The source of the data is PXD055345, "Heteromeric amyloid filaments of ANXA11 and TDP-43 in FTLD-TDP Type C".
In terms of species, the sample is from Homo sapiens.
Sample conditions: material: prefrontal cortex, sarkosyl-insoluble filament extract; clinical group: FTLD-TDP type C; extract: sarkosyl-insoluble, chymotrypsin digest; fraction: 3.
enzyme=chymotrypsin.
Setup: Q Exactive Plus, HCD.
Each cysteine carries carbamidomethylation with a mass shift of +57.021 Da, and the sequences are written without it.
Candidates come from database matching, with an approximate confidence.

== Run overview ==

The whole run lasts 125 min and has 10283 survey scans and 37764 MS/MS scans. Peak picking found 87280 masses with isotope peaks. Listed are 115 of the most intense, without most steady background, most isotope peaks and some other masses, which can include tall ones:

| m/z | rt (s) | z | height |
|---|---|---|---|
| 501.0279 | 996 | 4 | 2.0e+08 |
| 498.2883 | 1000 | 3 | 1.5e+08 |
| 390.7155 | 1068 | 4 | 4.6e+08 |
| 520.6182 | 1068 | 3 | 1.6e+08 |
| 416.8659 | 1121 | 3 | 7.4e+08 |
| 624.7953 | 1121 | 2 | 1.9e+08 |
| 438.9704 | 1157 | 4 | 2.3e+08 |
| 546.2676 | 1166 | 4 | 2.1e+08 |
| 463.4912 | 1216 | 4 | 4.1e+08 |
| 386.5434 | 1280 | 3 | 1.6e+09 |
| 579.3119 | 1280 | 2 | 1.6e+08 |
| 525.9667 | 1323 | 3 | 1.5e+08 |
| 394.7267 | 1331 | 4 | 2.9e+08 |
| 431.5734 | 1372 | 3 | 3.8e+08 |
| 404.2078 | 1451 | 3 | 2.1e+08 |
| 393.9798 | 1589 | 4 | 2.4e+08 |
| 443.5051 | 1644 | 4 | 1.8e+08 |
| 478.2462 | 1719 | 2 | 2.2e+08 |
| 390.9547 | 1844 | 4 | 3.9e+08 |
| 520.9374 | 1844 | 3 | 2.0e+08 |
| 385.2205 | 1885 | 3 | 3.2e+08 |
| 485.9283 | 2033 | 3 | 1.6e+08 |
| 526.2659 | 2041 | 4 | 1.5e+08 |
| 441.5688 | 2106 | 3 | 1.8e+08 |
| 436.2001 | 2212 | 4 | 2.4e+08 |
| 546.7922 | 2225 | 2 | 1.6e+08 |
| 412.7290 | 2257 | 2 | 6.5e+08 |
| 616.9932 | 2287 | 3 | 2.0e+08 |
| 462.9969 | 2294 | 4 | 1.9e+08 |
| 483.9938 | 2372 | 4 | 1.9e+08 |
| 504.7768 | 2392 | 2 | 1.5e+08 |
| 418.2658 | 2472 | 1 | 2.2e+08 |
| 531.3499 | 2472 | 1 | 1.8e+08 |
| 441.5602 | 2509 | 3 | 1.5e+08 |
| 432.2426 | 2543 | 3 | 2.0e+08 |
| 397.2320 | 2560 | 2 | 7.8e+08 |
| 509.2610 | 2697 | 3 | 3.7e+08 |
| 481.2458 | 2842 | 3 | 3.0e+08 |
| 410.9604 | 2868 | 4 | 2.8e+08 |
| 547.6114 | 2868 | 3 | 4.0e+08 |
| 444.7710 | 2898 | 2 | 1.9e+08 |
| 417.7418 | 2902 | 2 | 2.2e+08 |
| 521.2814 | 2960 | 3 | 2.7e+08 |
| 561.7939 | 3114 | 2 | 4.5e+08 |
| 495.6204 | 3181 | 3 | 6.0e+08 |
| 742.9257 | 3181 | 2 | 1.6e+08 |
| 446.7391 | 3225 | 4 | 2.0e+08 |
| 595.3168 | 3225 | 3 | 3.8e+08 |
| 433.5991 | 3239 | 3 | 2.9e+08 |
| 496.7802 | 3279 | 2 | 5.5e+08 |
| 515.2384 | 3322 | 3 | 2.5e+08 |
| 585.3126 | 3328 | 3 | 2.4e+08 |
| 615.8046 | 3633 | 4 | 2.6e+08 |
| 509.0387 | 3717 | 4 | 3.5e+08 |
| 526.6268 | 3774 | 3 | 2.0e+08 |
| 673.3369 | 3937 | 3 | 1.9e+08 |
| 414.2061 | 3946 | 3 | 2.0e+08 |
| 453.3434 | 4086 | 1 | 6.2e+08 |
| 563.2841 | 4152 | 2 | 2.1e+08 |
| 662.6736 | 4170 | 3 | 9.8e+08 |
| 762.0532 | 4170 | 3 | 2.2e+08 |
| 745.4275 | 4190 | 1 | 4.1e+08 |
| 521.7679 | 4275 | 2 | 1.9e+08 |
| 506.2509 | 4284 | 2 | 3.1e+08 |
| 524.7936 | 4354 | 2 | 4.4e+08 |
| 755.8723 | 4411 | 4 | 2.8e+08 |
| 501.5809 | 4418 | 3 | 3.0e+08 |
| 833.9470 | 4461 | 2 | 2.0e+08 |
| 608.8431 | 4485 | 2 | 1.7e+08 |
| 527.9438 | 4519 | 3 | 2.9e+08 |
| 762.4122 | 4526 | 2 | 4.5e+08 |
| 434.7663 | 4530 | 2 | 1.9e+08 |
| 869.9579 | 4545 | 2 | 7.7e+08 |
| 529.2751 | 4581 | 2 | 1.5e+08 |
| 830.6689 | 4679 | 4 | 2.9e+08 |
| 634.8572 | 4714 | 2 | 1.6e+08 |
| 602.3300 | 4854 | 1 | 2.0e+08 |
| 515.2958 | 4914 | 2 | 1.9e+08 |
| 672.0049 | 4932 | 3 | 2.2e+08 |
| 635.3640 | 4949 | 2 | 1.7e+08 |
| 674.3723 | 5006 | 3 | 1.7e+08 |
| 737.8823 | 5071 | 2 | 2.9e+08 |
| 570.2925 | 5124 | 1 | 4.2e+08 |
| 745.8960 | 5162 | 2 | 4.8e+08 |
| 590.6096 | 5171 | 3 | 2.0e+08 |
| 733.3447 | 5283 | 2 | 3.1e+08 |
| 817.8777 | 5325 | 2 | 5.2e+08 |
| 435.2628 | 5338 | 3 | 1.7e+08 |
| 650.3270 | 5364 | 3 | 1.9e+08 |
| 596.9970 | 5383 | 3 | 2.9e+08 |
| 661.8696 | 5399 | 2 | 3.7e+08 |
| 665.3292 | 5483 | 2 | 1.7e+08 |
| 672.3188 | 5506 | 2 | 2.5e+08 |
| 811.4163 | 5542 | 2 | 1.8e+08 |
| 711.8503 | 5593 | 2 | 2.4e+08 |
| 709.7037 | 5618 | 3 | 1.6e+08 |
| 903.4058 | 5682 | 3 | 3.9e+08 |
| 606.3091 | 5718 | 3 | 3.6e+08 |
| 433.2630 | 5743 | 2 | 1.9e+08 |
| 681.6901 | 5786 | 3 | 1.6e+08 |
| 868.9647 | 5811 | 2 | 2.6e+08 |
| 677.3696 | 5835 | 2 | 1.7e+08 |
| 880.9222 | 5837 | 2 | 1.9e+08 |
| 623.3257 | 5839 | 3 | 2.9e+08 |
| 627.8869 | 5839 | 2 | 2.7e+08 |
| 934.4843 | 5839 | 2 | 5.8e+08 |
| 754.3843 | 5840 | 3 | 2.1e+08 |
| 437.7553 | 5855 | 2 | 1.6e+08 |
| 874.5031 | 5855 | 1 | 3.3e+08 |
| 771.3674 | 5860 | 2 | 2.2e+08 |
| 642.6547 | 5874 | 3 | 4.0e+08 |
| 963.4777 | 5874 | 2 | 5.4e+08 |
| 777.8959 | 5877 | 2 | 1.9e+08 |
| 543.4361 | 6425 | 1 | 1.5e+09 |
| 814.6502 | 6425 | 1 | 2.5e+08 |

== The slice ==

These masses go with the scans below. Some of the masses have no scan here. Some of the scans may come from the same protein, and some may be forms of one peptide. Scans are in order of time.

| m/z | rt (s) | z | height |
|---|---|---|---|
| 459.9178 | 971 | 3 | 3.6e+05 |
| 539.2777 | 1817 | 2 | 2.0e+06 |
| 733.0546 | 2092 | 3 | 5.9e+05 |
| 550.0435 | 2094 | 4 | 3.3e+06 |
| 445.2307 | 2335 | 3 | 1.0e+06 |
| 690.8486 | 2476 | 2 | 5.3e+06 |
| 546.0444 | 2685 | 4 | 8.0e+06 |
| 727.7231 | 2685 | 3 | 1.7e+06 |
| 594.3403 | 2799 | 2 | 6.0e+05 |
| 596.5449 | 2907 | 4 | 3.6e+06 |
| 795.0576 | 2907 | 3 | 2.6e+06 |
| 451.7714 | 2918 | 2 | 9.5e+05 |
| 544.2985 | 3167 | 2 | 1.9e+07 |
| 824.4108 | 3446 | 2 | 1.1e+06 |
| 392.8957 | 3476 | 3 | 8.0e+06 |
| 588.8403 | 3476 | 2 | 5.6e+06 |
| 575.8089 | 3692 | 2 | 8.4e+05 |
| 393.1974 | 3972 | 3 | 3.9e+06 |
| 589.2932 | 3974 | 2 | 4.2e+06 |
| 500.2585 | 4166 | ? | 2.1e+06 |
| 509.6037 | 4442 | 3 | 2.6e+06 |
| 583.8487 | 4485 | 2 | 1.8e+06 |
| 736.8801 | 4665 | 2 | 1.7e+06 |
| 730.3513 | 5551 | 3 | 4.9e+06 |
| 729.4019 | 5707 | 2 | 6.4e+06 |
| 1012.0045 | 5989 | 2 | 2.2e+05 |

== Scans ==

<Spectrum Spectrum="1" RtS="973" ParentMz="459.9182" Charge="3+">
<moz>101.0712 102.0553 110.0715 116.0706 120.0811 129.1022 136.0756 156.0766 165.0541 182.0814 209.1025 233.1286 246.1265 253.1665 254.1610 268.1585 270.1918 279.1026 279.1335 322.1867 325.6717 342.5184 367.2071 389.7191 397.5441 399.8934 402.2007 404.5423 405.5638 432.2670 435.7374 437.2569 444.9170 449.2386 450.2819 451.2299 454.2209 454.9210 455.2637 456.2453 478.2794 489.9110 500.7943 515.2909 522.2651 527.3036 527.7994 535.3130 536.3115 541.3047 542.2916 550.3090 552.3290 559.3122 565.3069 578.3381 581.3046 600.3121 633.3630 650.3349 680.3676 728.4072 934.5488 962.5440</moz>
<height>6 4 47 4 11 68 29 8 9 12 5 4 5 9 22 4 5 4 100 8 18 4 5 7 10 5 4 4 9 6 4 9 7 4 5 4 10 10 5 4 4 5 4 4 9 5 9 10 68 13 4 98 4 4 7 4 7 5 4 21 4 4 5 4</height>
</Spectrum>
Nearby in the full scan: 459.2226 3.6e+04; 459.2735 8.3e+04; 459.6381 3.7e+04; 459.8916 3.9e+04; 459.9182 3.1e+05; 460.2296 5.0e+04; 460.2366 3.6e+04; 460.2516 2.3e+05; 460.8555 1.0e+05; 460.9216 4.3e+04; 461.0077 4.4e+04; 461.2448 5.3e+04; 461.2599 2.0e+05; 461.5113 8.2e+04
Proposed sequence: LRQHDKLAHPY
Estimated confidence: near certain
Competing matches: none
Protein: Maestro heat-like repeat-containing protein family member 1 (MROH1, Q8NDA8)
Fragment assignments: 279.13 y2 | 550.31 b9++ | 110.07 imm(H) | 136.08 imm(Y) | 650.33 b5 | 325.67 b5++ | 541.30 b9-H2O++ | 182.08 y1 | 535.31 b4 | 437.26 b7-H2O++ | 253.17 b2-NH3 | 322.19 internal LAH | 389.72 b6++ | 101.07 imm(Q) | 209.10 internal AH | 270.19 b2 | 600.31 y5 | 450.28 internal KLAH | 268.16 b4++ | 962.54 b8 | 728.41 y6

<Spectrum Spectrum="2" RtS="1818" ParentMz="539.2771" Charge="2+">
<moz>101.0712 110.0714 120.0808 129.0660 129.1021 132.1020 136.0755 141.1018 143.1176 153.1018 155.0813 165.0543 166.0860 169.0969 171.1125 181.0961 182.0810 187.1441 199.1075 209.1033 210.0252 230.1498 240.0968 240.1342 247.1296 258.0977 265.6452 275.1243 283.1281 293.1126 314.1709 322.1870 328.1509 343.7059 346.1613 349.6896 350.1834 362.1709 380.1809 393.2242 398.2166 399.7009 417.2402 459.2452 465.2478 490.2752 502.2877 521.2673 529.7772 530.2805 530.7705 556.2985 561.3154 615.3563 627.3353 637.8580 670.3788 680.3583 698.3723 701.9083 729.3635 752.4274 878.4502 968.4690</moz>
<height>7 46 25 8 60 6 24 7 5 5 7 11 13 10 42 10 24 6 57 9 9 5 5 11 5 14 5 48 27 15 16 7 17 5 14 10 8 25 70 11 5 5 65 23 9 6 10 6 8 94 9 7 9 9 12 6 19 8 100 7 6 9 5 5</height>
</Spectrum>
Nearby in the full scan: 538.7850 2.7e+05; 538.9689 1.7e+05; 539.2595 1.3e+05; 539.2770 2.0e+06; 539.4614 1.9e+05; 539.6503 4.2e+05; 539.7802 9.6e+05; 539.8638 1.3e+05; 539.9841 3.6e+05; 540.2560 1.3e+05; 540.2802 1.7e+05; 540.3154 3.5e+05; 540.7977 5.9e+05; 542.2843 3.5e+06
Proposed sequence: HHALAPAPTY
Estimated confidence: near certain
Competing matches: none
Protein: RNA binding protein fox-1 homolog 1 (RBFOX1, Q9NWB1)
Fragment assignments: 698.37 b7 | 530.28 b5 | 380.18 y3 | 199.11 internal PT | 275.12 b2 | 110.07 imm(H) | 171.11 internal PT-CO | 283.13 y2 | 362.17 y3-H2O | 136.08 imm(Y) | 182.08 y1 | 459.25 b4 | 670.38 a7 | 328.15 b3-H2O | 314.17 b6++ | 346.16 b3 | 627.34 b6 | 240.13 internal APA | 393.22 internal HALA | 349.69 b7++ | 169.10 internal AP | 502.29 a5 | 181.10 internal PT-H2O | 209.10 internal HA | 680.36 b7-H2O | 141.10 internal AP-CO | 322.19 internal HAL | 265.65 b5++ | 398.22 b8++ | 247.13 a2

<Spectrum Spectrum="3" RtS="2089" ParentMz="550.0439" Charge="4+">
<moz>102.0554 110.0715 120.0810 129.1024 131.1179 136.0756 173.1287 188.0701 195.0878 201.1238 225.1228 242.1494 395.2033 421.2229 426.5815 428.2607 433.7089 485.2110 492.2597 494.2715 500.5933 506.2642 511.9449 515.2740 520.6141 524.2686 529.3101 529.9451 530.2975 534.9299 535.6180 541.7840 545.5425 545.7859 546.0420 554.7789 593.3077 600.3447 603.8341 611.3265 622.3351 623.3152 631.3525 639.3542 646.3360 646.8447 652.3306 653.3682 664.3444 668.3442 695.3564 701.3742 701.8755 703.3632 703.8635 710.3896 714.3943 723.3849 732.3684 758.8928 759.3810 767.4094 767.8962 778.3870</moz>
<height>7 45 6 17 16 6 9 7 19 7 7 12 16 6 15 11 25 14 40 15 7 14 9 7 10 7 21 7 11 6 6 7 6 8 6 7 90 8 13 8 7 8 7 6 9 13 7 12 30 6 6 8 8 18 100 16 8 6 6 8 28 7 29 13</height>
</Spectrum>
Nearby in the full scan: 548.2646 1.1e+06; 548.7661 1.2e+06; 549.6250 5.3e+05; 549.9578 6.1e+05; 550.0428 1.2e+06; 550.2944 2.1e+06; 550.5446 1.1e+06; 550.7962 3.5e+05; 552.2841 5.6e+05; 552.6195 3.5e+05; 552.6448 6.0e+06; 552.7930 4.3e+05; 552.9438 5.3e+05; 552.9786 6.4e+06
Proposed sequence: HGTVVEGRKIEVNNATARVM[Oxidation]
Estimated confidence: near certain
Competing matches: none
Protein: RNA binding protein fox-1 homolog 1 (RBFOX1, Q9NWB1) (or a close relative)
Fragment assignments: 593.31 y5 | 110.07 imm(H) | 492.26 y4 | 664.34 y6 | 529.31 y5-CH4SO | 195.09 b2 | 710.39 b13++ | 395.20 b4 | 494.27 b5 | 778.39 y7 | 603.83 b11++ | 653.37 b12++ | 428.26 y4-CH4SO | 511.94 b14+++ | 646.34 y6-H2O | 623.32 b6 | 600.34 y6-CH4SO | 545.79 p-NH3++++ | 701.88 b13-NH3++ | 758.89 b14-NH3++ | 714.39 y7-CH4SO | 767.41 b14++ | 102.06 imm(E) | 201.12 y2-CH4SO | 546.04 p-NH3++++ M+1 | 421.22 y3 | 535.62 b15+++ | 545.54 p-H2O++++

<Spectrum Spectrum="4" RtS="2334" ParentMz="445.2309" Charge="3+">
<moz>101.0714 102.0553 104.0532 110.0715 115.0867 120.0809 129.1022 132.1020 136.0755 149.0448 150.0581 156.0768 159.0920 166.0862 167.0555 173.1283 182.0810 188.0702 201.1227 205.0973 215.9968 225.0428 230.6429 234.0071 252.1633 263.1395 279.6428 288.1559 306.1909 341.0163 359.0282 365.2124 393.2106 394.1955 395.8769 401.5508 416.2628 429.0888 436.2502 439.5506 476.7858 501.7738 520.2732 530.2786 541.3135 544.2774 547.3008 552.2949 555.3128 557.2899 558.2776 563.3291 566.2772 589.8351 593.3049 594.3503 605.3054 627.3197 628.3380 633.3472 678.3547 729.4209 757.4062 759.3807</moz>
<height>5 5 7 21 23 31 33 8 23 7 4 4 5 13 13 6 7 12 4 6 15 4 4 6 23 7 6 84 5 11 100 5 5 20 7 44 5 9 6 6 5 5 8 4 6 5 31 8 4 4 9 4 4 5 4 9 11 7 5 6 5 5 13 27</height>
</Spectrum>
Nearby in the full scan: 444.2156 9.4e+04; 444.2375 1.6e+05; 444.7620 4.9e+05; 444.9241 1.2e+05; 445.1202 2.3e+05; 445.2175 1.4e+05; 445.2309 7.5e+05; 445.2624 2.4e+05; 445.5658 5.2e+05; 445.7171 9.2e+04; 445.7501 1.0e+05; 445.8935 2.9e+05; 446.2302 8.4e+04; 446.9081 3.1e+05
Proposed sequence: RFRDPDLRQM
Estimated confidence: very likely
Competing matches: none
Protein: RNA binding protein fox-1 homolog 1 (RBFOX1, Q9NWB1) (or a close relative)
Fragment assignments: 288.16 b4++ | 120.08 imm(F) | 547.30 y4 | 759.38 y6 | 394.20 b6++ | 558.28 b4-NH3 | 520.27 b8-NH3++ | 104.05 imm(M) | 279.64 b4-NH3++ | 439.55 p-NH3+++ | 101.07 imm(Q) | 530.28 y4-NH3 | 150.06 y1 | 230.64 b3++ | 557.29 b4-H2O

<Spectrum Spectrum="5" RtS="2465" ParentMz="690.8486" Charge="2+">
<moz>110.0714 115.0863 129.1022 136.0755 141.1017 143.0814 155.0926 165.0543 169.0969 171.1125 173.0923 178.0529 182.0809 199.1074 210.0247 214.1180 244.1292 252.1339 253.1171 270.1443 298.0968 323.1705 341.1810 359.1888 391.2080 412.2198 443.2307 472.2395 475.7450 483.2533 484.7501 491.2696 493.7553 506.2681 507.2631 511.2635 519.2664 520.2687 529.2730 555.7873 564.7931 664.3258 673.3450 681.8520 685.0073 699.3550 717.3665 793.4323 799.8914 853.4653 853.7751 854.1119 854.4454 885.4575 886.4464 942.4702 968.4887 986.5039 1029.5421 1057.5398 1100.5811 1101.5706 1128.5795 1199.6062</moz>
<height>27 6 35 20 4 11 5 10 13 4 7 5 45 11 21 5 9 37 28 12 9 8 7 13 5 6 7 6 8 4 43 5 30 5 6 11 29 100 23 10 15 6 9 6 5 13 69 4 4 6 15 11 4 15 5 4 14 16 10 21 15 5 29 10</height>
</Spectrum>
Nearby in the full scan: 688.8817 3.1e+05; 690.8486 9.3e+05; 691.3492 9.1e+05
Proposed sequence: RYAQPTPATAAAY
Estimated confidence: near certain
Competing matches: none
Protein: RNA binding protein fox-1 homolog 1 (RBFOX1, Q9NWB1)
Fragment assignments: 520.27 b10-H2O++ | 717.37 b6 | 182.08 y1 | 484.75 b9-H2O++ | 252.13 internal TPA-H2O | 493.76 b9++ | 519.27 b4 | 1128.58 b11 | 253.12 y2 | 529.27 b10++ | 1057.54 b10 | 136.08 imm(Y) | 986.50 b9 | 885.46 b8 | 1100.58 a11 | 564.79 b11++ | 968.49 b9-H2O | 699.36 b6-H2O | 169.10 internal PA | 359.19 b6++ | 270.14 internal TPA | 199.11 internal PT | 143.08 internal AA | 555.79 b11-H2O++ | 1199.61 b12 | 1029.54 a10 | 244.13 internal ATA | 173.09 internal AT | 443.23 b8++ | 341.18 internal PATA | 115.09 internal AA-CO | 412.22 internal PATAA | 664.33 y7 | 391.21 b3 | 491.27 a4 | 214.12 internal AAA | 171.11 internal PT-CO | 141.10 internal PA-CO | 483.25 internal PATAAA

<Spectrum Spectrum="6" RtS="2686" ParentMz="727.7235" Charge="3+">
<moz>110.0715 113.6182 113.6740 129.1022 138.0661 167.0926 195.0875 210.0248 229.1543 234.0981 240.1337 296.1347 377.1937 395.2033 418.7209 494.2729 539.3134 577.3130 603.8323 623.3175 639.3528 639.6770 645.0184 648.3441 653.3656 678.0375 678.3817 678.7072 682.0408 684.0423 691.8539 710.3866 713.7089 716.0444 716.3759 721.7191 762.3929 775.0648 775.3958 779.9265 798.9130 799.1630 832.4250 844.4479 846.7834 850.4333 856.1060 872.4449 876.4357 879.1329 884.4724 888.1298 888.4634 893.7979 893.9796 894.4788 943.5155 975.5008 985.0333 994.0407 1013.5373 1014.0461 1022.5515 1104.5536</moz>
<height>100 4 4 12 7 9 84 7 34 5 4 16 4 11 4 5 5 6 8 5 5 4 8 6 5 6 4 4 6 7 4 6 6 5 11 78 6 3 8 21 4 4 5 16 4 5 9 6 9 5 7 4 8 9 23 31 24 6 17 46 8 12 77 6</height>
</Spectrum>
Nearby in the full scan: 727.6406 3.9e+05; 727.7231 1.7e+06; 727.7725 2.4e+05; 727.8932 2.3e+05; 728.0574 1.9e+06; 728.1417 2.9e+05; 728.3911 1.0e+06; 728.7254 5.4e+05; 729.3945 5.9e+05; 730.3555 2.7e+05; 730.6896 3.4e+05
Compared with scan 3, the neutral mass is about 16.00 Da lighter. Recurring here: that scan's b2, b4, b5, b6, b11++, b12++ and b13++. Moved by the same mass: scan 3's y5 to 577.31, y6 to 648.34, y7 to 762.39.
Proposed sequence: HGTVVEGRKIEVNNATARVM
Estimated confidence: near certain
Competing matches: none
Protein: RNA binding protein fox-1 homolog 1 (RBFOX1, Q9NWB1) (or a close relative)
Fragment assignments: 110.07 imm(H) | 195.09 b2 | 721.72 p-H2O+++ | 1022.55 y19++ | 994.04 y18++ | 894.48 y16++ M+1 | 943.52 y17++ | 893.98 y16++ | 779.93 y14++ | 985.03 y18-H2O++ | 296.13 b3 | 844.45 y15++ | 1014.05 y19-NH3++ | 395.20 b4 | 876.44 y8 | 167.09 a2 | 1013.54 y19-H2O++ | 603.83 b11++ | 682.04 y19+++ | 648.34 y6 | 577.31 y5 | 1104.55 y10 | 710.39 b13++ | 975.50 y9 | 762.39 y7 | 539.31 b10++ | 623.32 b6 | 653.37 b12++ | 494.27 b5 | 377.19 b4-H2O | 418.72 b8++

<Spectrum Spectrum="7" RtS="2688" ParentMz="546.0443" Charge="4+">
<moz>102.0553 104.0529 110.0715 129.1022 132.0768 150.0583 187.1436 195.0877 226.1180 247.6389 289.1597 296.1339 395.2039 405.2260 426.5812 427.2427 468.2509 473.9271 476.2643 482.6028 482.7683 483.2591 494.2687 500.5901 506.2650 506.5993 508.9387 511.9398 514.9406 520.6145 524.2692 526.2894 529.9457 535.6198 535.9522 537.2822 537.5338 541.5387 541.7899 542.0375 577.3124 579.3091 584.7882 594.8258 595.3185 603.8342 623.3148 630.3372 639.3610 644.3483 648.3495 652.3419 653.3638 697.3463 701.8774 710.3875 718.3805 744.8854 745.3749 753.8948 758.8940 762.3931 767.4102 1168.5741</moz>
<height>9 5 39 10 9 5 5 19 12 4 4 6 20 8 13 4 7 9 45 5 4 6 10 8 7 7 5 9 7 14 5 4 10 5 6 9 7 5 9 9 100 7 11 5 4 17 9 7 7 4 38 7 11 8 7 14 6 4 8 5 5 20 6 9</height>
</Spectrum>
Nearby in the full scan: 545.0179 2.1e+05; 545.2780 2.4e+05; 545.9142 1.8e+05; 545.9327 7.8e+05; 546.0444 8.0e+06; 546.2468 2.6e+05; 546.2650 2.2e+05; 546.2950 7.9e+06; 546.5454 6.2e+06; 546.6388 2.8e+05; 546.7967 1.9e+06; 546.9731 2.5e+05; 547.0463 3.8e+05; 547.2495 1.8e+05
The same neutral mass as scan 6, at another charge and at about the same time. Shared peaks include that scan's b5, b6, b11++, b12++, b13++, y5, y6 and y7.
Proposed sequence: HGTVVEGRKIEVNNATARVM
Estimated confidence: near certain
Competing matches: none
Protein: RNA binding protein fox-1 homolog 1 (RBFOX1, Q9NWB1) (or a close relative)
Fragment assignments: 577.31 y5 | 476.26 y4 | 110.07 imm(H) | 648.35 y6 | 762.39 y7 | 395.20 b4 | 195.09 b2 | 603.83 b11++ | 710.39 b13++ | 653.36 b12++ | 494.27 b5 | 102.06 imm(E) | 473.93 b13+++ | 623.31 b6 | 542.04 p-NH3++++ M+1 | 541.79 p-NH3++++ | 511.94 b14+++ | 405.23 y3 | 701.88 b13-NH3++ | 630.34 y6-H2O | 296.13 b3 | 767.41 b14++ | 535.95 b15+++ M+1 | 535.62 b15+++ | 594.83 b11-H2O++ | 150.06 y1 | 541.54 p-H2O++++ | 758.89 b14-NH3++ | 104.05 imm(M) | 482.77 b9++ | 289.16 y5++ | 595.32 b11-NH3++ | 247.64 b5++

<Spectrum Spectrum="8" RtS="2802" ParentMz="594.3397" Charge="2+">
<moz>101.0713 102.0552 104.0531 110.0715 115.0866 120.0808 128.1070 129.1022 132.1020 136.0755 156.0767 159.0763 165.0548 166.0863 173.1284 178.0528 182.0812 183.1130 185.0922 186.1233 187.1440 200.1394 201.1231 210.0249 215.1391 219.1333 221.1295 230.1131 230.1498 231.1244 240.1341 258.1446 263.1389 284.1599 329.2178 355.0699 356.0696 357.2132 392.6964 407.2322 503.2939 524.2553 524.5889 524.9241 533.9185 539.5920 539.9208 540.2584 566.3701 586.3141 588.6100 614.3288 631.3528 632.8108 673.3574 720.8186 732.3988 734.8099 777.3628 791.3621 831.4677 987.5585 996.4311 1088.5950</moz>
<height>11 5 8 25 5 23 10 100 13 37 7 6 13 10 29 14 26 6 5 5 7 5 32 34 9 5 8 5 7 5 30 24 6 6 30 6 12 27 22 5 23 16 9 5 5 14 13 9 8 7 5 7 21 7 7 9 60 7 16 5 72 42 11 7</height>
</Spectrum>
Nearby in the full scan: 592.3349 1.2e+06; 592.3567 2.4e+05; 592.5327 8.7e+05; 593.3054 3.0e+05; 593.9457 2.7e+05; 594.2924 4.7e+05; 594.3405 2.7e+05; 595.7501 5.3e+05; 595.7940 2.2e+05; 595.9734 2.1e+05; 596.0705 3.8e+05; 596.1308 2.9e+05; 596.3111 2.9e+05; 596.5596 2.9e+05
Proposed sequence: VTGVVTQGASRL
Estimated confidence: near certain
Competing matches: none
Protein: Lactadherin (MFGE8, Q08431)
Fragment assignments: 831.47 y8 | 732.40 y7 | 987.56 y10 | 201.12 b2 | 329.22 a4 | 240.13 b3-H2O | 173.13 a2 | 357.21 b4 | 258.14 b3 | 503.29 y5 | 631.35 y6 | 132.10 y1 | 101.07 imm(Q) | 230.15 a3 | 614.33 y6-NH3 | 183.11 b2-H2O | 407.23 y8-H2O++

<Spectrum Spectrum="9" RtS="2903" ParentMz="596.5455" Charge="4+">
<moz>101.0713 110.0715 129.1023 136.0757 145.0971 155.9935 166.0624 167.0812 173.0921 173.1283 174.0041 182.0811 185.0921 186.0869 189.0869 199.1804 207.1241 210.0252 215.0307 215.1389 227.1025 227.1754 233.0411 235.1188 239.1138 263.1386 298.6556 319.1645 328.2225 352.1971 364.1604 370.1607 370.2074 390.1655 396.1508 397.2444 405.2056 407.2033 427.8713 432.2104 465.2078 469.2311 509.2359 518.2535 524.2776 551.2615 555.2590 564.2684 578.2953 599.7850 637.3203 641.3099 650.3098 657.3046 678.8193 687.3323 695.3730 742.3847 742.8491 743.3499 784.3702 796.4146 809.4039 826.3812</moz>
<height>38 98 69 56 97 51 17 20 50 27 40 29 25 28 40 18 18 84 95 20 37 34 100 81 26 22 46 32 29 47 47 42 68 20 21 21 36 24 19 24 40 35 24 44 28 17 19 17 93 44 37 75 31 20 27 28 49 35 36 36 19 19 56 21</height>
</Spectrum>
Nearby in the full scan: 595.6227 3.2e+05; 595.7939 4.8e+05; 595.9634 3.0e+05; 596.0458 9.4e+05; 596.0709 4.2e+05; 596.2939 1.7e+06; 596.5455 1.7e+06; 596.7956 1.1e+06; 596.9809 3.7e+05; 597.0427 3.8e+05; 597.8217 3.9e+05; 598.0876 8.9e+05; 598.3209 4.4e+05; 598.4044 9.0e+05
Proposed sequence: TAPHPHPAPEYTGQTTVPEHTL picked at isotope +2
Estimated confidence: near certain
Competing matches: none
Protein: RNA binding protein fox-1 homolog 1 (RBFOX1, Q9NWB1)
Fragment assignments: 110.07 imm(H) | 145.10 a2 | 578.30 y5-H2O | 235.12 internal PH | 641.31 b6 | 370.21 y3 | 136.08 imm(Y) | 809.40 b8 | 173.09 b2 | 695.37 y6 | 352.20 y3-H2O | 364.16 internal PEH | 298.66 y5++ | 518.25 b10++ | 599.79 b11++ | 465.21 internal PEHT | 101.07 imm(Q) | 637.32 internal PHPHPA | 227.10 internal PE | 405.21 b8++ | 743.35 b14++ M+1 | 742.85 b14++ | 469.23 internal PHPH | 650.31 b12++ | 186.09 internal GQ | 678.82 b13++ | 239.11 internal HT | 407.20 b4 | 215.14 y2-H2O | 390.17 internal PEY | 796.41 y7 | 784.37 b15-H2O++ | 207.12 internal PH-CO

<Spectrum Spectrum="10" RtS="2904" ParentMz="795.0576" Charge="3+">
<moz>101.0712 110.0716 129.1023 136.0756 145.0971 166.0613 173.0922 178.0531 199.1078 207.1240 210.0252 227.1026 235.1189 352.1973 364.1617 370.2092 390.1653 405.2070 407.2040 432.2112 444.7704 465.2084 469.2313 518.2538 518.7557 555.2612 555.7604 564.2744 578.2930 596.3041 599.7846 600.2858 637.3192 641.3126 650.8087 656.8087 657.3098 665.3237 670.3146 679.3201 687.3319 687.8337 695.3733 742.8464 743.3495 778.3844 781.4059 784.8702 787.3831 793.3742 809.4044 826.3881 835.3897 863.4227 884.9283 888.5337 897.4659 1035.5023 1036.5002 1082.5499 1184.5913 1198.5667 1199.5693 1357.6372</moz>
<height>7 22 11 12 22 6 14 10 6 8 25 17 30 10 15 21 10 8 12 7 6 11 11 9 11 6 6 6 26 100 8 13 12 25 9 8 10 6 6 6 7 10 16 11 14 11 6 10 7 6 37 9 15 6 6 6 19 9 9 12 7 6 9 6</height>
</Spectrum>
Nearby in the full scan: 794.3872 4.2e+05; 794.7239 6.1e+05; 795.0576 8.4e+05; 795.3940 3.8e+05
Proposed sequence: TAPHPHPAPEYTGQTTVPEHTL picked at isotope +2
Estimated confidence: near certain
Competing matches: none
Protein: RNA binding protein fox-1 homolog 1 (RBFOX1, Q9NWB1)
Fragment assignments: 596.30 y5 | 809.40 b8 | 235.12 internal PH | 578.29 y5-H2O | 641.31 b6 | 110.07 imm(H) | 145.10 a2 | 370.21 y3 | 897.47 y8 | 227.10 internal PE | 695.37 y6 | 364.16 internal PEH | 835.39 b16-NH3++ | 743.35 b14++ M+1 | 173.09 b2 | 600.29 b11++ M+1 | 637.32 internal PHPHPA | 407.20 b4 | 136.08 imm(Y) | 1082.55 y10 | 469.23 internal PHPH | 742.85 b14++ | 465.21 internal PEHT | 518.76 b10++ M+1 | 352.20 y3-H2O | 390.17 internal PEY | 1036.50 b10 M+1 | 518.25 b10++ | 1199.57 b11 M+1 | 1035.50 b10 | 207.12 internal PH-CO | 599.78 b11++ | 405.21 b8++ | 101.07 imm(Q) | 1198.57 b11 | 665.32 y12-NH3++ | 793.37 b15++ | 199.11 internal PE-CO | 781.41 a8

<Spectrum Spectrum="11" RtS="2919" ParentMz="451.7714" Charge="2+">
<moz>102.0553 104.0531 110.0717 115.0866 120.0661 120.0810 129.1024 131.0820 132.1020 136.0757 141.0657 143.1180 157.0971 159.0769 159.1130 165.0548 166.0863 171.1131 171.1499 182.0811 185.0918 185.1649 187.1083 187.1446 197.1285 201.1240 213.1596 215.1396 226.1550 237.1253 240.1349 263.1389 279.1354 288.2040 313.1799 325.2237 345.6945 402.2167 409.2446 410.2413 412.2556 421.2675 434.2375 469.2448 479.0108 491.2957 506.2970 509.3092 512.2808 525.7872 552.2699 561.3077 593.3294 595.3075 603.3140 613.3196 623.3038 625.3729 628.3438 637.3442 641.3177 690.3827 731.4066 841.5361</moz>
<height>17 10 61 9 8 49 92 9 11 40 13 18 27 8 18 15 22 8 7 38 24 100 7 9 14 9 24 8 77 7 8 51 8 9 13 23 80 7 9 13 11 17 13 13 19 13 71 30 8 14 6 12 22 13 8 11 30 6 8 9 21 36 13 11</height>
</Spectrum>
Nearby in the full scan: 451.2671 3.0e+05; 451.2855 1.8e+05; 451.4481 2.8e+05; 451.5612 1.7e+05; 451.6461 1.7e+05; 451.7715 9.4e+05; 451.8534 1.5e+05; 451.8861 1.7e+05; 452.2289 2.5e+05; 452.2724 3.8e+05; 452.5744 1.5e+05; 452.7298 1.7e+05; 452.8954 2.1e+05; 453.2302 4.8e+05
Proposed sequence: LVPSPKVY
Estimated confidence: near certain
Competing matches: none
Protein: Inactive hydroxysteroid dehydrogenase-like protein 1 (HSDL1, Q3SXM5)
Fragment assignments: 185.16 a2 | 345.69 y6++ | 506.30 y4 | 263.14 y2-H2O | 136.08 imm(Y) | 182.08 y1 | 690.38 y6 | 509.31 internal PSPKV | 213.16 b2 | 325.22 internal PKV | 593.33 y5 | 410.24 internal PSPK | 412.26 internal SPKV | 409.24 y3

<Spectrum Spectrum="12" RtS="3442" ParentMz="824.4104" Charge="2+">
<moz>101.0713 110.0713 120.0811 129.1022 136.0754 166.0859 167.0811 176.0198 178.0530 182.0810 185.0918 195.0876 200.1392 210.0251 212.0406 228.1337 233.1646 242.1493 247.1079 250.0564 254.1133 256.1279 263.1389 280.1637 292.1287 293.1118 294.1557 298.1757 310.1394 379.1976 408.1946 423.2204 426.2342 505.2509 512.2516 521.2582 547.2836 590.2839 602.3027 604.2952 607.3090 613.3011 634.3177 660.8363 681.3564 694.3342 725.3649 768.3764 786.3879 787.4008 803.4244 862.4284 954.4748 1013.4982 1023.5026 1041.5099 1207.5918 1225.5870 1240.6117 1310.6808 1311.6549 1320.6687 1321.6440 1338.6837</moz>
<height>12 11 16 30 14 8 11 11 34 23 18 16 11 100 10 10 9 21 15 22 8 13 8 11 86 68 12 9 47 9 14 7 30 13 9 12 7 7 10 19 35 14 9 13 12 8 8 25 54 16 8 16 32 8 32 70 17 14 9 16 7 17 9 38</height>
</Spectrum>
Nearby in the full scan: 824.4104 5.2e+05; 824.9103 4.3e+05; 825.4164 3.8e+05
Proposed sequence: GHVGGPPPSPASPSIQY
Estimated confidence: near certain
Competing matches: none
Protein: Reticulon-1 (RTN1, Q16799)
Fragment assignments: 292.13 y2-H2O | 1041.51 b12 | 293.11 y2-NH3 | 786.39 b9 | 310.14 y2 | 1338.68 b15 | 607.31 y5 | 1023.50 b12-H2O | 954.47 b11 | 426.23 internal PSIQ | 768.38 b9-H2O | 182.08 y1 | 242.15 internal IQ | 604.30 b14-H2O++ | 185.09 internal PS | 1207.59 b14-H2O | 1320.67 b15-H2O | 195.09 b2 | 1310.68 a15 | 862.43 y8 | 408.19 b5 | 613.30 b14++ | 1225.59 b14 | 136.08 imm(Y) | 256.13 internal SPA | 660.84 b15-H2O++ | 505.25 b6 | 521.26 b12++ | 294.16 b3 | 101.07 imm(Q) | 167.08 internal PS-H2O | 280.16 internal PSI-H2O | 110.07 imm(H) | 602.30 b7 | 298.18 internal PSI | 512.25 b12-H2O++ | 1240.61 y12 | 379.20 internal PPPS | 694.33 y6 | 725.36 b16-NH3++ | 547.28 internal PPPSPA | 590.28 y5-NH3 | 423.22 y3

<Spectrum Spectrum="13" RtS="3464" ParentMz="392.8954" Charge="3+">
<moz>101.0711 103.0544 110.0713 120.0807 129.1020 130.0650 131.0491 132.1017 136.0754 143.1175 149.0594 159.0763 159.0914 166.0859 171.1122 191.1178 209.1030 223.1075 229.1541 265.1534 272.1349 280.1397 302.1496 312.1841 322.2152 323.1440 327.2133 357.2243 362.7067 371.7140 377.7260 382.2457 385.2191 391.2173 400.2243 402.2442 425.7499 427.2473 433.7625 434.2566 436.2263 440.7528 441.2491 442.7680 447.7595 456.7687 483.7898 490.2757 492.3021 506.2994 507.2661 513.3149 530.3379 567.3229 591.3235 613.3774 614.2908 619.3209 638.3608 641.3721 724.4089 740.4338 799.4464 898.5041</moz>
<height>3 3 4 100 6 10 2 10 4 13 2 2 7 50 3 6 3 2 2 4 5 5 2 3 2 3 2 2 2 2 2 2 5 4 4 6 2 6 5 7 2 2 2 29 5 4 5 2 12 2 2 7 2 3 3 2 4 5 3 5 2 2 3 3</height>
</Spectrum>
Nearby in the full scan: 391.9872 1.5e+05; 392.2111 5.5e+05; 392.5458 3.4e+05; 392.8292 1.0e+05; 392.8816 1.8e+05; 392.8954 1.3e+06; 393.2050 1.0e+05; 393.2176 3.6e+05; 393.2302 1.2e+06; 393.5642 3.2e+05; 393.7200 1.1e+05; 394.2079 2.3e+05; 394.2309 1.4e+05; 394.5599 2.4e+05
Proposed sequence: RDIKQTGIVF
Estimated confidence: near certain
Competing matches: none
Protein: Reticulon-1 (RTN1, Q16799)
Fragment assignments: 120.08 imm(F) | 166.09 y1 | 143.12 internal GI-CO | 513.31 b4 | 385.22 b3 | 641.37 b5 | 272.13 b2 | 447.76 b8-H2O++ | 400.22 b7++ | 456.77 b8++ | 391.22 b7-H2O++ | 265.15 y2 | 312.18 b5-H2O++ | 171.11 internal GI | 799.45 b7 | 101.07 imm(Q) | 357.22 a3 | 371.71 b6++ | 362.71 b6-H2O++ | 159.08 internal TG | 613.38 a5 | 724.41 b6-H2O | 506.30 b9++

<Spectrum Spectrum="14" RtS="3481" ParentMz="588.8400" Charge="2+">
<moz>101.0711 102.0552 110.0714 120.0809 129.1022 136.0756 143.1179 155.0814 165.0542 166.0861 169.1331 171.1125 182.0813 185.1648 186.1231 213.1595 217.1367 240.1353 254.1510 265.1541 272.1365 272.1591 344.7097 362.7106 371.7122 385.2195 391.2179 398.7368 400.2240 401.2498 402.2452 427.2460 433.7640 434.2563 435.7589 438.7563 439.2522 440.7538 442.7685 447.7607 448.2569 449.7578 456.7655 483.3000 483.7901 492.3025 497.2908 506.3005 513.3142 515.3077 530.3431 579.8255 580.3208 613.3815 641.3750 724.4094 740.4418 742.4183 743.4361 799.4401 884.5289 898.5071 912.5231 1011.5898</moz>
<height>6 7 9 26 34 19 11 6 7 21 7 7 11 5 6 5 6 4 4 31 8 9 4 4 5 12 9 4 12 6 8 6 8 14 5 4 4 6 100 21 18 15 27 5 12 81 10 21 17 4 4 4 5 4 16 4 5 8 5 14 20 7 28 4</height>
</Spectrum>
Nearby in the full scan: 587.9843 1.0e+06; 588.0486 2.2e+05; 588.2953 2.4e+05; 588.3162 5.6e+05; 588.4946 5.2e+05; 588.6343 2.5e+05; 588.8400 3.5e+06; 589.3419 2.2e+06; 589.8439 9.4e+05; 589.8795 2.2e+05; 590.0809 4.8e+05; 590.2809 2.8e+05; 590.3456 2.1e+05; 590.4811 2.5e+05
The same neutral mass as scan 13, in a different charge state and at about the same time. The peaks in common include scan 13's b5, b6++, b7, b7++, b8++, b9++, y1 and y2.
Proposed sequence: RDIKQTGIVF
Estimated confidence: near certain
Competing matches: none
Protein: Reticulon-1 (RTN1, Q16799)
Fragment assignments: 265.15 y2 | 912.52 b8 | 456.77 b8++ | 120.08 imm(F) | 447.76 b8-H2O++ | 166.09 y1 | 506.30 b9++ | 884.53 a8 | 448.26 b8-NH3++ | 513.31 b4 | 641.38 b5 | 799.44 b7 | 385.22 b3 | 400.22 b7++ | 497.29 b9-H2O++ | 272.16 internal TGI | 391.22 b7-H2O++ | 742.42 b6 | 272.14 b2 | 101.07 imm(Q) | 580.32 p-NH3++ | 371.71 b6++ | 362.71 b6-H2O++ | 1011.59 b9 | 724.41 b6-H2O | 254.15 internal TGI-H2O

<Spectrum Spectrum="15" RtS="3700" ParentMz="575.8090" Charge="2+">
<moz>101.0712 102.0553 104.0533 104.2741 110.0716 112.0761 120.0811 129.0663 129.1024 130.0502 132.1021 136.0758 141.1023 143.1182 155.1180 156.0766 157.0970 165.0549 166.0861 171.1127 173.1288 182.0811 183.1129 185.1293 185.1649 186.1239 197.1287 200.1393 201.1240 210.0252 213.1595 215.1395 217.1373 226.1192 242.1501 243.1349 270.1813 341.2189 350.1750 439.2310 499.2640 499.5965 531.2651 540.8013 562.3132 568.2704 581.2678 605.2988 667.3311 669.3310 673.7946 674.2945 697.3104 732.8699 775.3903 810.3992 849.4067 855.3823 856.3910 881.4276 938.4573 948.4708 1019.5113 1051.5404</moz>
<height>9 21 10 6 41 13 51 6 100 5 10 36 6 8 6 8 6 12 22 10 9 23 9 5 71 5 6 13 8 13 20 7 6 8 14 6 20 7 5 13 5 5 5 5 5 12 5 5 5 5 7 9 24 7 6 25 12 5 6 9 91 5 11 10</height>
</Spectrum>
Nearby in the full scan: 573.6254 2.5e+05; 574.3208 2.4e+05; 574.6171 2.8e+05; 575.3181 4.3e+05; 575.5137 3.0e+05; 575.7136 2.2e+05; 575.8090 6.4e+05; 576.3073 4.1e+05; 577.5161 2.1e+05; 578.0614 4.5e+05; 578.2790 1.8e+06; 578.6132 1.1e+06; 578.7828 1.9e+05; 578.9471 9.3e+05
Proposed sequence: VLGALEETRY
Estimated confidence: near certain
Competing matches: none
Protein: Diacylglycerol kinase theta (DGKQ, P52824)
Fragment assignments: 938.46 y8 | 185.16 a2 | 136.08 imm(Y) | 810.40 y6 | 697.31 y5 | 182.08 y1 | 102.06 imm(E) | 213.16 b2 | 270.18 b3 | 242.15 internal LGA | 439.23 y3 | 568.27 y4 | 1051.54 y9 | 881.43 y7 | 341.22 b4

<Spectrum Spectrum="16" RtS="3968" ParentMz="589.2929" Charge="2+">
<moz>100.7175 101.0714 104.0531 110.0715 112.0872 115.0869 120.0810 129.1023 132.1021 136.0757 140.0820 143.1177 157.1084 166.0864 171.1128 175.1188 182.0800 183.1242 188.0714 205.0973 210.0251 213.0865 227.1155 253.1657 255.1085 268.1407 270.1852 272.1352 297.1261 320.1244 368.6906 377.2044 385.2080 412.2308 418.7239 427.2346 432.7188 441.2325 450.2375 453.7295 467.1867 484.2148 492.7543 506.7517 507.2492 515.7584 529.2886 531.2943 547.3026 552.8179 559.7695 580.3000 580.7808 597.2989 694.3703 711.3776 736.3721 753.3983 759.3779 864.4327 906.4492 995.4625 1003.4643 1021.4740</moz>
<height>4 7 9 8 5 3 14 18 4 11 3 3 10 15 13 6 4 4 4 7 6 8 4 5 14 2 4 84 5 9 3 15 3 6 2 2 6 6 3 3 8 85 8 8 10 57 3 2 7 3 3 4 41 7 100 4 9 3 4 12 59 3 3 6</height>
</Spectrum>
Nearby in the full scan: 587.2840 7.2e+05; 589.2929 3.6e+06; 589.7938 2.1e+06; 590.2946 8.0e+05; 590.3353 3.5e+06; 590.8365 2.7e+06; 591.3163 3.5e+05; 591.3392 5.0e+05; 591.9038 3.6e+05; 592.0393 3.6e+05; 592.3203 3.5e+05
Proposed sequence: RDPDLRQMF
Estimated confidence: near certain
Competing matches: none
Protein: RNA binding protein fox-1 homolog 1 (RBFOX1, Q9NWB1) (or a close relative)
Fragment assignments: 694.37 y5 | 484.21 b4 | 272.14 b2 | 906.45 y7 | 580.78 p-NH3++ | 166.09 y1 | 377.20 b6++ | 120.08 imm(F) | 255.11 b2-NH3 | 864.43 b7-NH3 | 507.25 b8++ M+1 | 104.05 imm(M) | 736.37 b6-NH3 | 213.09 internal DP | 506.75 b8++ | 467.19 b4-NH3 | 101.07 imm(Q) | 597.30 b5 | 441.23 b7++ | 432.72 b7-NH3++ | 1021.47 y8 | 112.09 imm(R-NH3) | 297.13 y2 | 753.40 b6 | 529.29 internal LRQM | 368.69 b6-NH3++ | 453.73 y7++ | 1003.46 y8-H2O

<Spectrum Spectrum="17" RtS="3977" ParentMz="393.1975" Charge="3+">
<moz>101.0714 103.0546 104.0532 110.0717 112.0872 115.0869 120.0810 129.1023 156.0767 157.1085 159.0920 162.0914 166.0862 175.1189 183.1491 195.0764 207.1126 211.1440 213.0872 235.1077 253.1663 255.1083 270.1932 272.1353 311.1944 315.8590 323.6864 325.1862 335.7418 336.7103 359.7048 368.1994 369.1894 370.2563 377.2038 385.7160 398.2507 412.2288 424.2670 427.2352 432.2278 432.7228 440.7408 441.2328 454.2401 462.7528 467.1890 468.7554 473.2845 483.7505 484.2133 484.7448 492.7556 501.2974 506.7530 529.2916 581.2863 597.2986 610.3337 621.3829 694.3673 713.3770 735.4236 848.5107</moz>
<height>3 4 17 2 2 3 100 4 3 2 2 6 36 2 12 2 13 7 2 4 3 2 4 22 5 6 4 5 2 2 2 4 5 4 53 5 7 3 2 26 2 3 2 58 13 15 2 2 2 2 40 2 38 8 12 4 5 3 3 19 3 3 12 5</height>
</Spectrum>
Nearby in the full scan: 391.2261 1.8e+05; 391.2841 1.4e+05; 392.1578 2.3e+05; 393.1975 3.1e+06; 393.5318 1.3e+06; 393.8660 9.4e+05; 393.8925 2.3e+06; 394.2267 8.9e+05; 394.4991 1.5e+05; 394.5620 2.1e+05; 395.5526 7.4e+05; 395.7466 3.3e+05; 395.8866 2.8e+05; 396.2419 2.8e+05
The same neutral mass as scan 16, at another charge and at about the same time. The peaks in common include that scan's b2, b4, b5, b6++, b7++, b8++, y1 and y5.
Proposed sequence: RDPDLRQMF
Estimated confidence: near certain
Competing matches: none
Protein: RNA binding protein fox-1 homolog 1 (RBFOX1, Q9NWB1) (or a close relative)
Fragment assignments: 120.08 imm(F) | 441.23 b7++ | 377.20 b6++ | 484.21 b4 | 166.09 y1 | 272.14 b2 | 104.05 imm(M) | 506.75 b8++ | 398.25 internal LRQ | 581.29 y4 | 369.19 b3 | 529.29 internal LRQM | 270.19 internal LR | 368.20 b6-H2O++ | 597.30 b5 | 101.07 imm(Q) | 432.72 b7-NH3++ | 610.33 internal PDLRQ | 694.37 y5 | 432.23 b7-H2O++ | 467.19 b4-NH3 | 213.09 internal DP | 112.09 imm(R-NH3) | 255.11 b2-NH3

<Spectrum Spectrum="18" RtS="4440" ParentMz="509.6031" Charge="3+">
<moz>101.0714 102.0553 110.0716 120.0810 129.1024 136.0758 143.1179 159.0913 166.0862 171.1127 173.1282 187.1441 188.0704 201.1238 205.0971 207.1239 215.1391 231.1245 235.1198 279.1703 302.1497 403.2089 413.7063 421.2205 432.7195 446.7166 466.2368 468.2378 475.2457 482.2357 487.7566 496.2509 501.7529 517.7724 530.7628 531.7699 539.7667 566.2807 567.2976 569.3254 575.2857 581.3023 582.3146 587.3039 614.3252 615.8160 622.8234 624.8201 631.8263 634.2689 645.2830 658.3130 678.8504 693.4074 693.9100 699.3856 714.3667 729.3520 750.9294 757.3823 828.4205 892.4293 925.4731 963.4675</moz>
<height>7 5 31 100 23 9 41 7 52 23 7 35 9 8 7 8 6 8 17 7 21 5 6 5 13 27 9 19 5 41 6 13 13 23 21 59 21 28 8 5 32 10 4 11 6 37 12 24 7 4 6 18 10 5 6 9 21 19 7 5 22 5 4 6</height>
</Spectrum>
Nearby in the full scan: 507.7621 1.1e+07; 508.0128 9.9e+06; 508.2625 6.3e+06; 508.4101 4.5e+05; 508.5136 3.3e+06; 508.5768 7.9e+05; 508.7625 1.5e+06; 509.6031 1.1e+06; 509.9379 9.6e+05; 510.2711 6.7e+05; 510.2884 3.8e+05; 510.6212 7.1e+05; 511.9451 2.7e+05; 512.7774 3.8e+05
Proposed sequence: VAESRDVAPHVSLF
Estimated confidence: near certain
Competing matches: none
Protein: Diacylglycerol kinase theta (DGKQ, P52824)
Fragment assignments: 120.08 imm(F) | 531.77 b10++ | 166.09 y1 | 143.12 a2 | 615.82 b12-H2O++ | 110.07 imm(H) | 624.82 b12++ | 171.11 b2 | 828.42 b8 | 714.37 y13++ | 658.31 b6 | 235.12 internal PH | 581.30 b11++ | 678.85 y12++ | 699.39 y6 | 207.12 internal PH-CO | 201.12 internal SL | 279.17 y2 | 173.13 internal SL-CO | 614.33 y11++ | 421.22 internal PHVS | 757.38 b7 | 102.06 imm(E) | 925.47 b9

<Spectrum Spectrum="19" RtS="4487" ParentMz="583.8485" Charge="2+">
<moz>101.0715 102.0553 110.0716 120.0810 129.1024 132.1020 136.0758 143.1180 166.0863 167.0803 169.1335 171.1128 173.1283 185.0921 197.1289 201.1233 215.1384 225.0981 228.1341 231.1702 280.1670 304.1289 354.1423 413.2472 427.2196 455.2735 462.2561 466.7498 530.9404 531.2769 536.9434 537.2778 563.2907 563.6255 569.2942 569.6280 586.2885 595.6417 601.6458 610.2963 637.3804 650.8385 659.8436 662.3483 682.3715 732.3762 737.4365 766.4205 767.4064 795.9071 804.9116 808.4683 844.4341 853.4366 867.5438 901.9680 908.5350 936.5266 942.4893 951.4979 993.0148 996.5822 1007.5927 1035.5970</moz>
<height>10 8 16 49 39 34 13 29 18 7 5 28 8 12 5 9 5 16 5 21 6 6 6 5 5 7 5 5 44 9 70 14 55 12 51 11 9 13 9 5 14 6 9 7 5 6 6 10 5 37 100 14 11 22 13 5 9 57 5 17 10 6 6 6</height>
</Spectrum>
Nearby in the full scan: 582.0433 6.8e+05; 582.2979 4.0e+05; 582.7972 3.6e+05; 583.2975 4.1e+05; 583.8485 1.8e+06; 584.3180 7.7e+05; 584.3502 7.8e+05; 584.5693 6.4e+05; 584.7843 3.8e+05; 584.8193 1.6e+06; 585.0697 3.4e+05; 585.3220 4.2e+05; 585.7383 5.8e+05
Proposed sequence: AVEPRLAAQVL
Estimated confidence: near certain
Competing matches: none
Protein: Maestro heat-like repeat-containing protein family member 1 (MROH1, Q8NDA8)
Fragment assignments: 936.53 b9 | 132.10 y1 | 143.12 a2 | 171.11 b2 | 231.17 y2 | 808.47 b8 | 637.38 internal PRLAAQ | 867.54 y8 | 101.07 imm(Q) | 908.54 a9 | 102.06 imm(E) | 996.58 y9 | 737.44 b7 | 1035.60 b10

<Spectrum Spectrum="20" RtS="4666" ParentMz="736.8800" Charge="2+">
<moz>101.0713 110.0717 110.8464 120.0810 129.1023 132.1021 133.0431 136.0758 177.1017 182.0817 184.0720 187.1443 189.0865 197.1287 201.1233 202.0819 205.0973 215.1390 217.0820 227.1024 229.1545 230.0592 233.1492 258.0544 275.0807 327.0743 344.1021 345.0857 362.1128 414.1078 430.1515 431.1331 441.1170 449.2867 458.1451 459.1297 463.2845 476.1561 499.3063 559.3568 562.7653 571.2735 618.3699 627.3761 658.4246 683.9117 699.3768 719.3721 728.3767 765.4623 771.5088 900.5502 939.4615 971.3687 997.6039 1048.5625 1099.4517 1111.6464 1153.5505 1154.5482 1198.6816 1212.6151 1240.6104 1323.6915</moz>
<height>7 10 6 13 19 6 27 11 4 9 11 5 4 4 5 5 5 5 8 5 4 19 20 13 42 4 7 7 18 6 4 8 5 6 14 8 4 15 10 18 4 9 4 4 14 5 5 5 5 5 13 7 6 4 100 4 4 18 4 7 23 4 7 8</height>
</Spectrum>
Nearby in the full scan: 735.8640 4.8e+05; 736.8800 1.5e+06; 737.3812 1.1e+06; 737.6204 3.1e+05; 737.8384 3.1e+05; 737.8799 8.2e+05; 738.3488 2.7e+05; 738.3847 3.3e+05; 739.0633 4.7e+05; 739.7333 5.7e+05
Proposed sequence: CNSNPELVRAVTL
Estimated confidence: near certain
Competing matches: none
Protein: Prolyl endopeptidase-like (PREPL, Q4J6C6)
Fragment assignments: 997.60 y9 | 275.08 b2 | 133.04 a1 | 1198.68 y11 | 233.15 y2 | 1111.65 y10 | 362.11 b3 | 559.36 y5 | 476.16 b4 | 458.15 b4-H2O | 658.42 y6 | 771.51 y7 | 258.05 b2-NH3 | 184.07 internal NS-H2O | 499.31 y9++ | 571.27 b10++ | 459.13 b4-NH3 | 900.55 y8 | 345.09 b3-NH3 | 344.10 b3-H2O | 1240.61 b11 | 132.10 y1 | 201.12 internal VT | 227.10 internal PE | 215.14 y2-H2O | 202.08 internal NS | 1212.62 a11 | 562.77 b10-NH3++

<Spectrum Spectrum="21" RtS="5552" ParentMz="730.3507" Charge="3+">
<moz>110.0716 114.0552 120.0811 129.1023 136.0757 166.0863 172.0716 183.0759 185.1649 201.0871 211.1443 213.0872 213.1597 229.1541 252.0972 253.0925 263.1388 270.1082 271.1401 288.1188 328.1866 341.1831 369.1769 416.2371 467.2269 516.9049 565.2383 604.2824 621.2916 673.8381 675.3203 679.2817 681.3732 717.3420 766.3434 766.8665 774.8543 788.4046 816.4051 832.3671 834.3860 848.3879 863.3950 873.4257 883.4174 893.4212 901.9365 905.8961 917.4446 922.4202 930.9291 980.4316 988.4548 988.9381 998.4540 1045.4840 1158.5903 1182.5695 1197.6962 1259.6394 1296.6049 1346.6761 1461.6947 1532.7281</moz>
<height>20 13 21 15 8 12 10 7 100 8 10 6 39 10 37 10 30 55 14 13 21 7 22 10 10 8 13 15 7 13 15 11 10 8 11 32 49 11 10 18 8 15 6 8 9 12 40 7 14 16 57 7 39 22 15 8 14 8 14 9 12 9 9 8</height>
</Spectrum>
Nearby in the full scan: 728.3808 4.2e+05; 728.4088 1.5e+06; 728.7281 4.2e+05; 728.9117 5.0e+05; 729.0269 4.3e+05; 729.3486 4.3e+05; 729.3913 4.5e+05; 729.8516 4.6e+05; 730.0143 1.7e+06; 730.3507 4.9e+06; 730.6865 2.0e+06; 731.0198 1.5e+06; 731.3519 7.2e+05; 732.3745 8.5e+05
Proposed sequence: [Acetyl]-ASSVGNVADSTGLAELAHREY
Estimated confidence: near certain
Competing matches: none
Protein: Isoform 1 of UDP-N-acetylglucosamine--peptide N-acetylglucosaminyltransferase 110 kDa subunit (OGT, O15294-3)
Fragment assignments: 270.11 b3-H2O | 901.94 y17++ | 766.87 y14++ | 369.18 b4-H2O | 110.07 imm(H) | 675.32 y5 | 604.28 y4 | 1158.59 y10 | 271.14 internal VGN | 917.44 y7 | 114.06 b1 | 288.12 b3 | 673.84 y12++ | 893.42 y17-NH3++ | 788.40 y6 | 816.41 y15++ | 467.23 y3 | 1346.68 y12 | 1461.69 y13 | 1259.64 y11 | 136.08 imm(Y) | 201.09 b2 | 873.43 y16++ | 1532.73 y14 | 183.08 b2-H2O

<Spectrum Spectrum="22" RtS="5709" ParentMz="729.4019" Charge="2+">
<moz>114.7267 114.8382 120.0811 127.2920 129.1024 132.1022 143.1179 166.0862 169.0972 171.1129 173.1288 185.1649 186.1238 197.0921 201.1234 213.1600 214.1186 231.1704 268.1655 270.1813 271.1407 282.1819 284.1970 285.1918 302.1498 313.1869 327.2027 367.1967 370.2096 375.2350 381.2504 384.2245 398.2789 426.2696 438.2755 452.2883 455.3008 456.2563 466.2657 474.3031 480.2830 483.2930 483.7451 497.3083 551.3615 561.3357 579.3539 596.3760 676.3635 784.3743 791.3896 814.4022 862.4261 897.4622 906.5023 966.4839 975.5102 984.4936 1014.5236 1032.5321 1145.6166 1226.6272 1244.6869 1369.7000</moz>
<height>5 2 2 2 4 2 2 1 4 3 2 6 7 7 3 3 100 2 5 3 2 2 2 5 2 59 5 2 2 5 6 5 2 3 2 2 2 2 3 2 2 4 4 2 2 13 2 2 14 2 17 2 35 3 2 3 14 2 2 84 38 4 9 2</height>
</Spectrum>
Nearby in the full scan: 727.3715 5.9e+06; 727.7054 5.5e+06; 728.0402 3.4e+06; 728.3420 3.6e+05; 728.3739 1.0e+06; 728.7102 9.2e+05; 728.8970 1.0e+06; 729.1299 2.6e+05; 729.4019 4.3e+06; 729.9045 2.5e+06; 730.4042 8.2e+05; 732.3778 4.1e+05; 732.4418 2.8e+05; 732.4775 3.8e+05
Proposed sequence: VNVIGLADDSVRSL
Estimated confidence: near certain
Competing matches: none
Protein: Prolyl endopeptidase-like (PREPL, Q4J6C6)
Fragment assignments: 214.12 b2 | 1032.53 y10 | 313.19 b3 | 1145.62 y11 | 862.43 y8 | 791.39 y7 | 975.51 y9 | 676.36 y6 | 561.34 y5 | 1244.69 y12 | 197.09 b2-NH3 | 186.12 a2 | 185.16 internal VI-CO | 384.22 internal NVIG | 285.19 a3 | 375.24 y3 | 327.20 internal NVI | 483.29 b5 | 466.27 b5-NH3 | 201.12 y2-H2O | 897.46 b9 | 213.16 internal VI | 270.18 internal VIG | 966.48 b10-H2O | 426.27 b4 | 171.11 internal IG | 1014.52 y10-H2O | 284.20 internal IGL | 398.28 a4 | 143.12 internal IG-CO | 596.38 b6 | 984.49 b10 | 132.10 y1 | 474.30 y4 | 455.30 a5 | 579.35 b6-NH3

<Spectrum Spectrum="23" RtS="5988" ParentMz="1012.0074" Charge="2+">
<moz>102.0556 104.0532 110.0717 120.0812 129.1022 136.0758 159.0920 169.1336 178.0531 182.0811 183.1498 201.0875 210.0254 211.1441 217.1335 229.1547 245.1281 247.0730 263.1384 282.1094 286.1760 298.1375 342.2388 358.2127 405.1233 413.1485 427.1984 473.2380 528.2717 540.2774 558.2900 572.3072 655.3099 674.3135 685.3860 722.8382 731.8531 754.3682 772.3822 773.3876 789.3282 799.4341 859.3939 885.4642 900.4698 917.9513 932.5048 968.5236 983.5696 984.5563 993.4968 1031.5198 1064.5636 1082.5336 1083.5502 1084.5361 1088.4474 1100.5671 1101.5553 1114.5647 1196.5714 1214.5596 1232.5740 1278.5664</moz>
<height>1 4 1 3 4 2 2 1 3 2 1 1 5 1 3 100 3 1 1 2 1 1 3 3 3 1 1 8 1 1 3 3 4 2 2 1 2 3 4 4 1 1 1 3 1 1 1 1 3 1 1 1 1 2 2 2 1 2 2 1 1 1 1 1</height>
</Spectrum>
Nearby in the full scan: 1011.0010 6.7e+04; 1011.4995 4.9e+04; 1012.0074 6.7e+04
Proposed sequence: EAPFLDVLNTMMDTTLPL picked at isotope +2
Estimated confidence: very likely
Competing matches: none
Protein: Prolyl endopeptidase-like (PREPL, Q4J6C6)
Fragment assignments: 229.15 y2 | 473.24 internal PFLD | 104.05 imm(M) | 773.39 b7 M+1 | 772.38 b7 | 655.31 b6-H2O | 754.37 b7-H2O | 342.24 y3 | 120.08 imm(F) | 572.31 internal PFLDV | 245.13 internal PF | 558.29 b5 | 358.21 internal PFL | 217.13 internal PF-CO | 885.46 b8 | 1083.55 b10-NH3 | 685.39 internal PFLDVL | 1082.53 b10-H2O | 1100.57 b10 | 427.20 b4-H2O | 201.09 b2 | 298.14 b3 | 1214.56 b11-NH3 | 247.07 internal MD | 102.06 a1 | 1232.57 y11-NH3 | 540.28 b5-H2O | 211.14 y2-H2O

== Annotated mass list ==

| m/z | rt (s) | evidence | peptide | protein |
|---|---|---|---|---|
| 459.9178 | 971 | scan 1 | LRQHDKLAHPY | MROH1 |
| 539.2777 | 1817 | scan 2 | HHALAPAPTY | RBFOX1 |
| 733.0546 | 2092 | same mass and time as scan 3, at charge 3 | HGTVVEGRKIEVNNATARVM[Oxidation] | RBFOX1 (or a close relative) |
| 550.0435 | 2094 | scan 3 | HGTVVEGRKIEVNNATARVM[Oxidation] | RBFOX1 (or a close relative) |
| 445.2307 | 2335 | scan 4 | RFRDPDLRQM | RBFOX1 (or a close relative) |
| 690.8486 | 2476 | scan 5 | RYAQPTPATAAAY | RBFOX1 |
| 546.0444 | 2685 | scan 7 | HGTVVEGRKIEVNNATARVM | RBFOX1 (or a close relative) |
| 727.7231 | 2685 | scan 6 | HGTVVEGRKIEVNNATARVM | RBFOX1 (or a close relative) |
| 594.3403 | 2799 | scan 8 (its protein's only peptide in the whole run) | VTGVVTQGASRL | MFGE8 (rests on one peptide) |
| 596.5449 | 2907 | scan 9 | TAPHPHPAPEYTGQTTVPEHTL picked at isotope +2 | RBFOX1 |
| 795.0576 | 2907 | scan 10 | TAPHPHPAPEYTGQTTVPEHTL picked at isotope +2 | RBFOX1 |
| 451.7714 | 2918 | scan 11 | LVPSPKVY | HSDL1 |
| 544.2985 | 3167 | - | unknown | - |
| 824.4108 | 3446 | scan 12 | GHVGGPPPSPASPSIQY | RTN1 |
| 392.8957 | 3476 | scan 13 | RDIKQTGIVF | RTN1 |
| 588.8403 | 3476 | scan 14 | RDIKQTGIVF | RTN1 |
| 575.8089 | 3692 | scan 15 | VLGALEETRY | DGKQ |
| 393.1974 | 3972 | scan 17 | RDPDLRQMF | RBFOX1 (or a close relative) |
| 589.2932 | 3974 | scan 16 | RDPDLRQMF | RBFOX1 (or a close relative) |
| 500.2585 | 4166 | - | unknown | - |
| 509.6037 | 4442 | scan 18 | VAESRDVAPHVSLF | DGKQ |
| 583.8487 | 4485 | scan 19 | AVEPRLAAQVL | MROH1 |
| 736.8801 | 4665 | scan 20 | CNSNPELVRAVTL | PREPL |
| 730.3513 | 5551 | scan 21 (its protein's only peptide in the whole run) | [Acetyl]-ASSVGNVADSTGLAELAHREY | OGT (rests on one peptide) |
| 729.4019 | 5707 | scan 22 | VNVIGLADDSVRSL | PREPL |
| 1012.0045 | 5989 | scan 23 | EAPFLDVLNTMMDTTLPL picked at isotope +2 | PREPL |

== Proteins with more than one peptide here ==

- Scans 1 and 19: 2 peptides of Maestro heat-like repeat-containing protein family member 1 (MROH1, Q8NDA8). These scans cover residues 51-61 and 1153-1163 of its 1641 residues.
- Scans 2, 3, 4, 5, 6, 7, 9, 10, 16 and 17: 6 peptides of RNA binding protein fox-1 homolog 1 (RBFOX1, Q9NWB1). These scans cover residues 42-63, 127-137, 177-196, 317-329 and 343-352 of its 397 residues. 3 of the peptides could also come from a close relative.
- Scans 12, 13 and 14: 2 peptides of Reticulon-1 (RTN1, Q16799). These scans cover residues 435-451 and 596-605 of its 776 residues.
- Scans 15 and 18: 2 peptides of Diacylglycerol kinase theta (DGKQ, P52824). These scans cover residues 489-502 and 653-662 of its 942 residues.
- Scans 20, 22 and 23: 3 peptides of Prolyl endopeptidase-like (PREPL, Q4J6C6). These scans cover residues 371-384 and 569-599 of its 727 residues.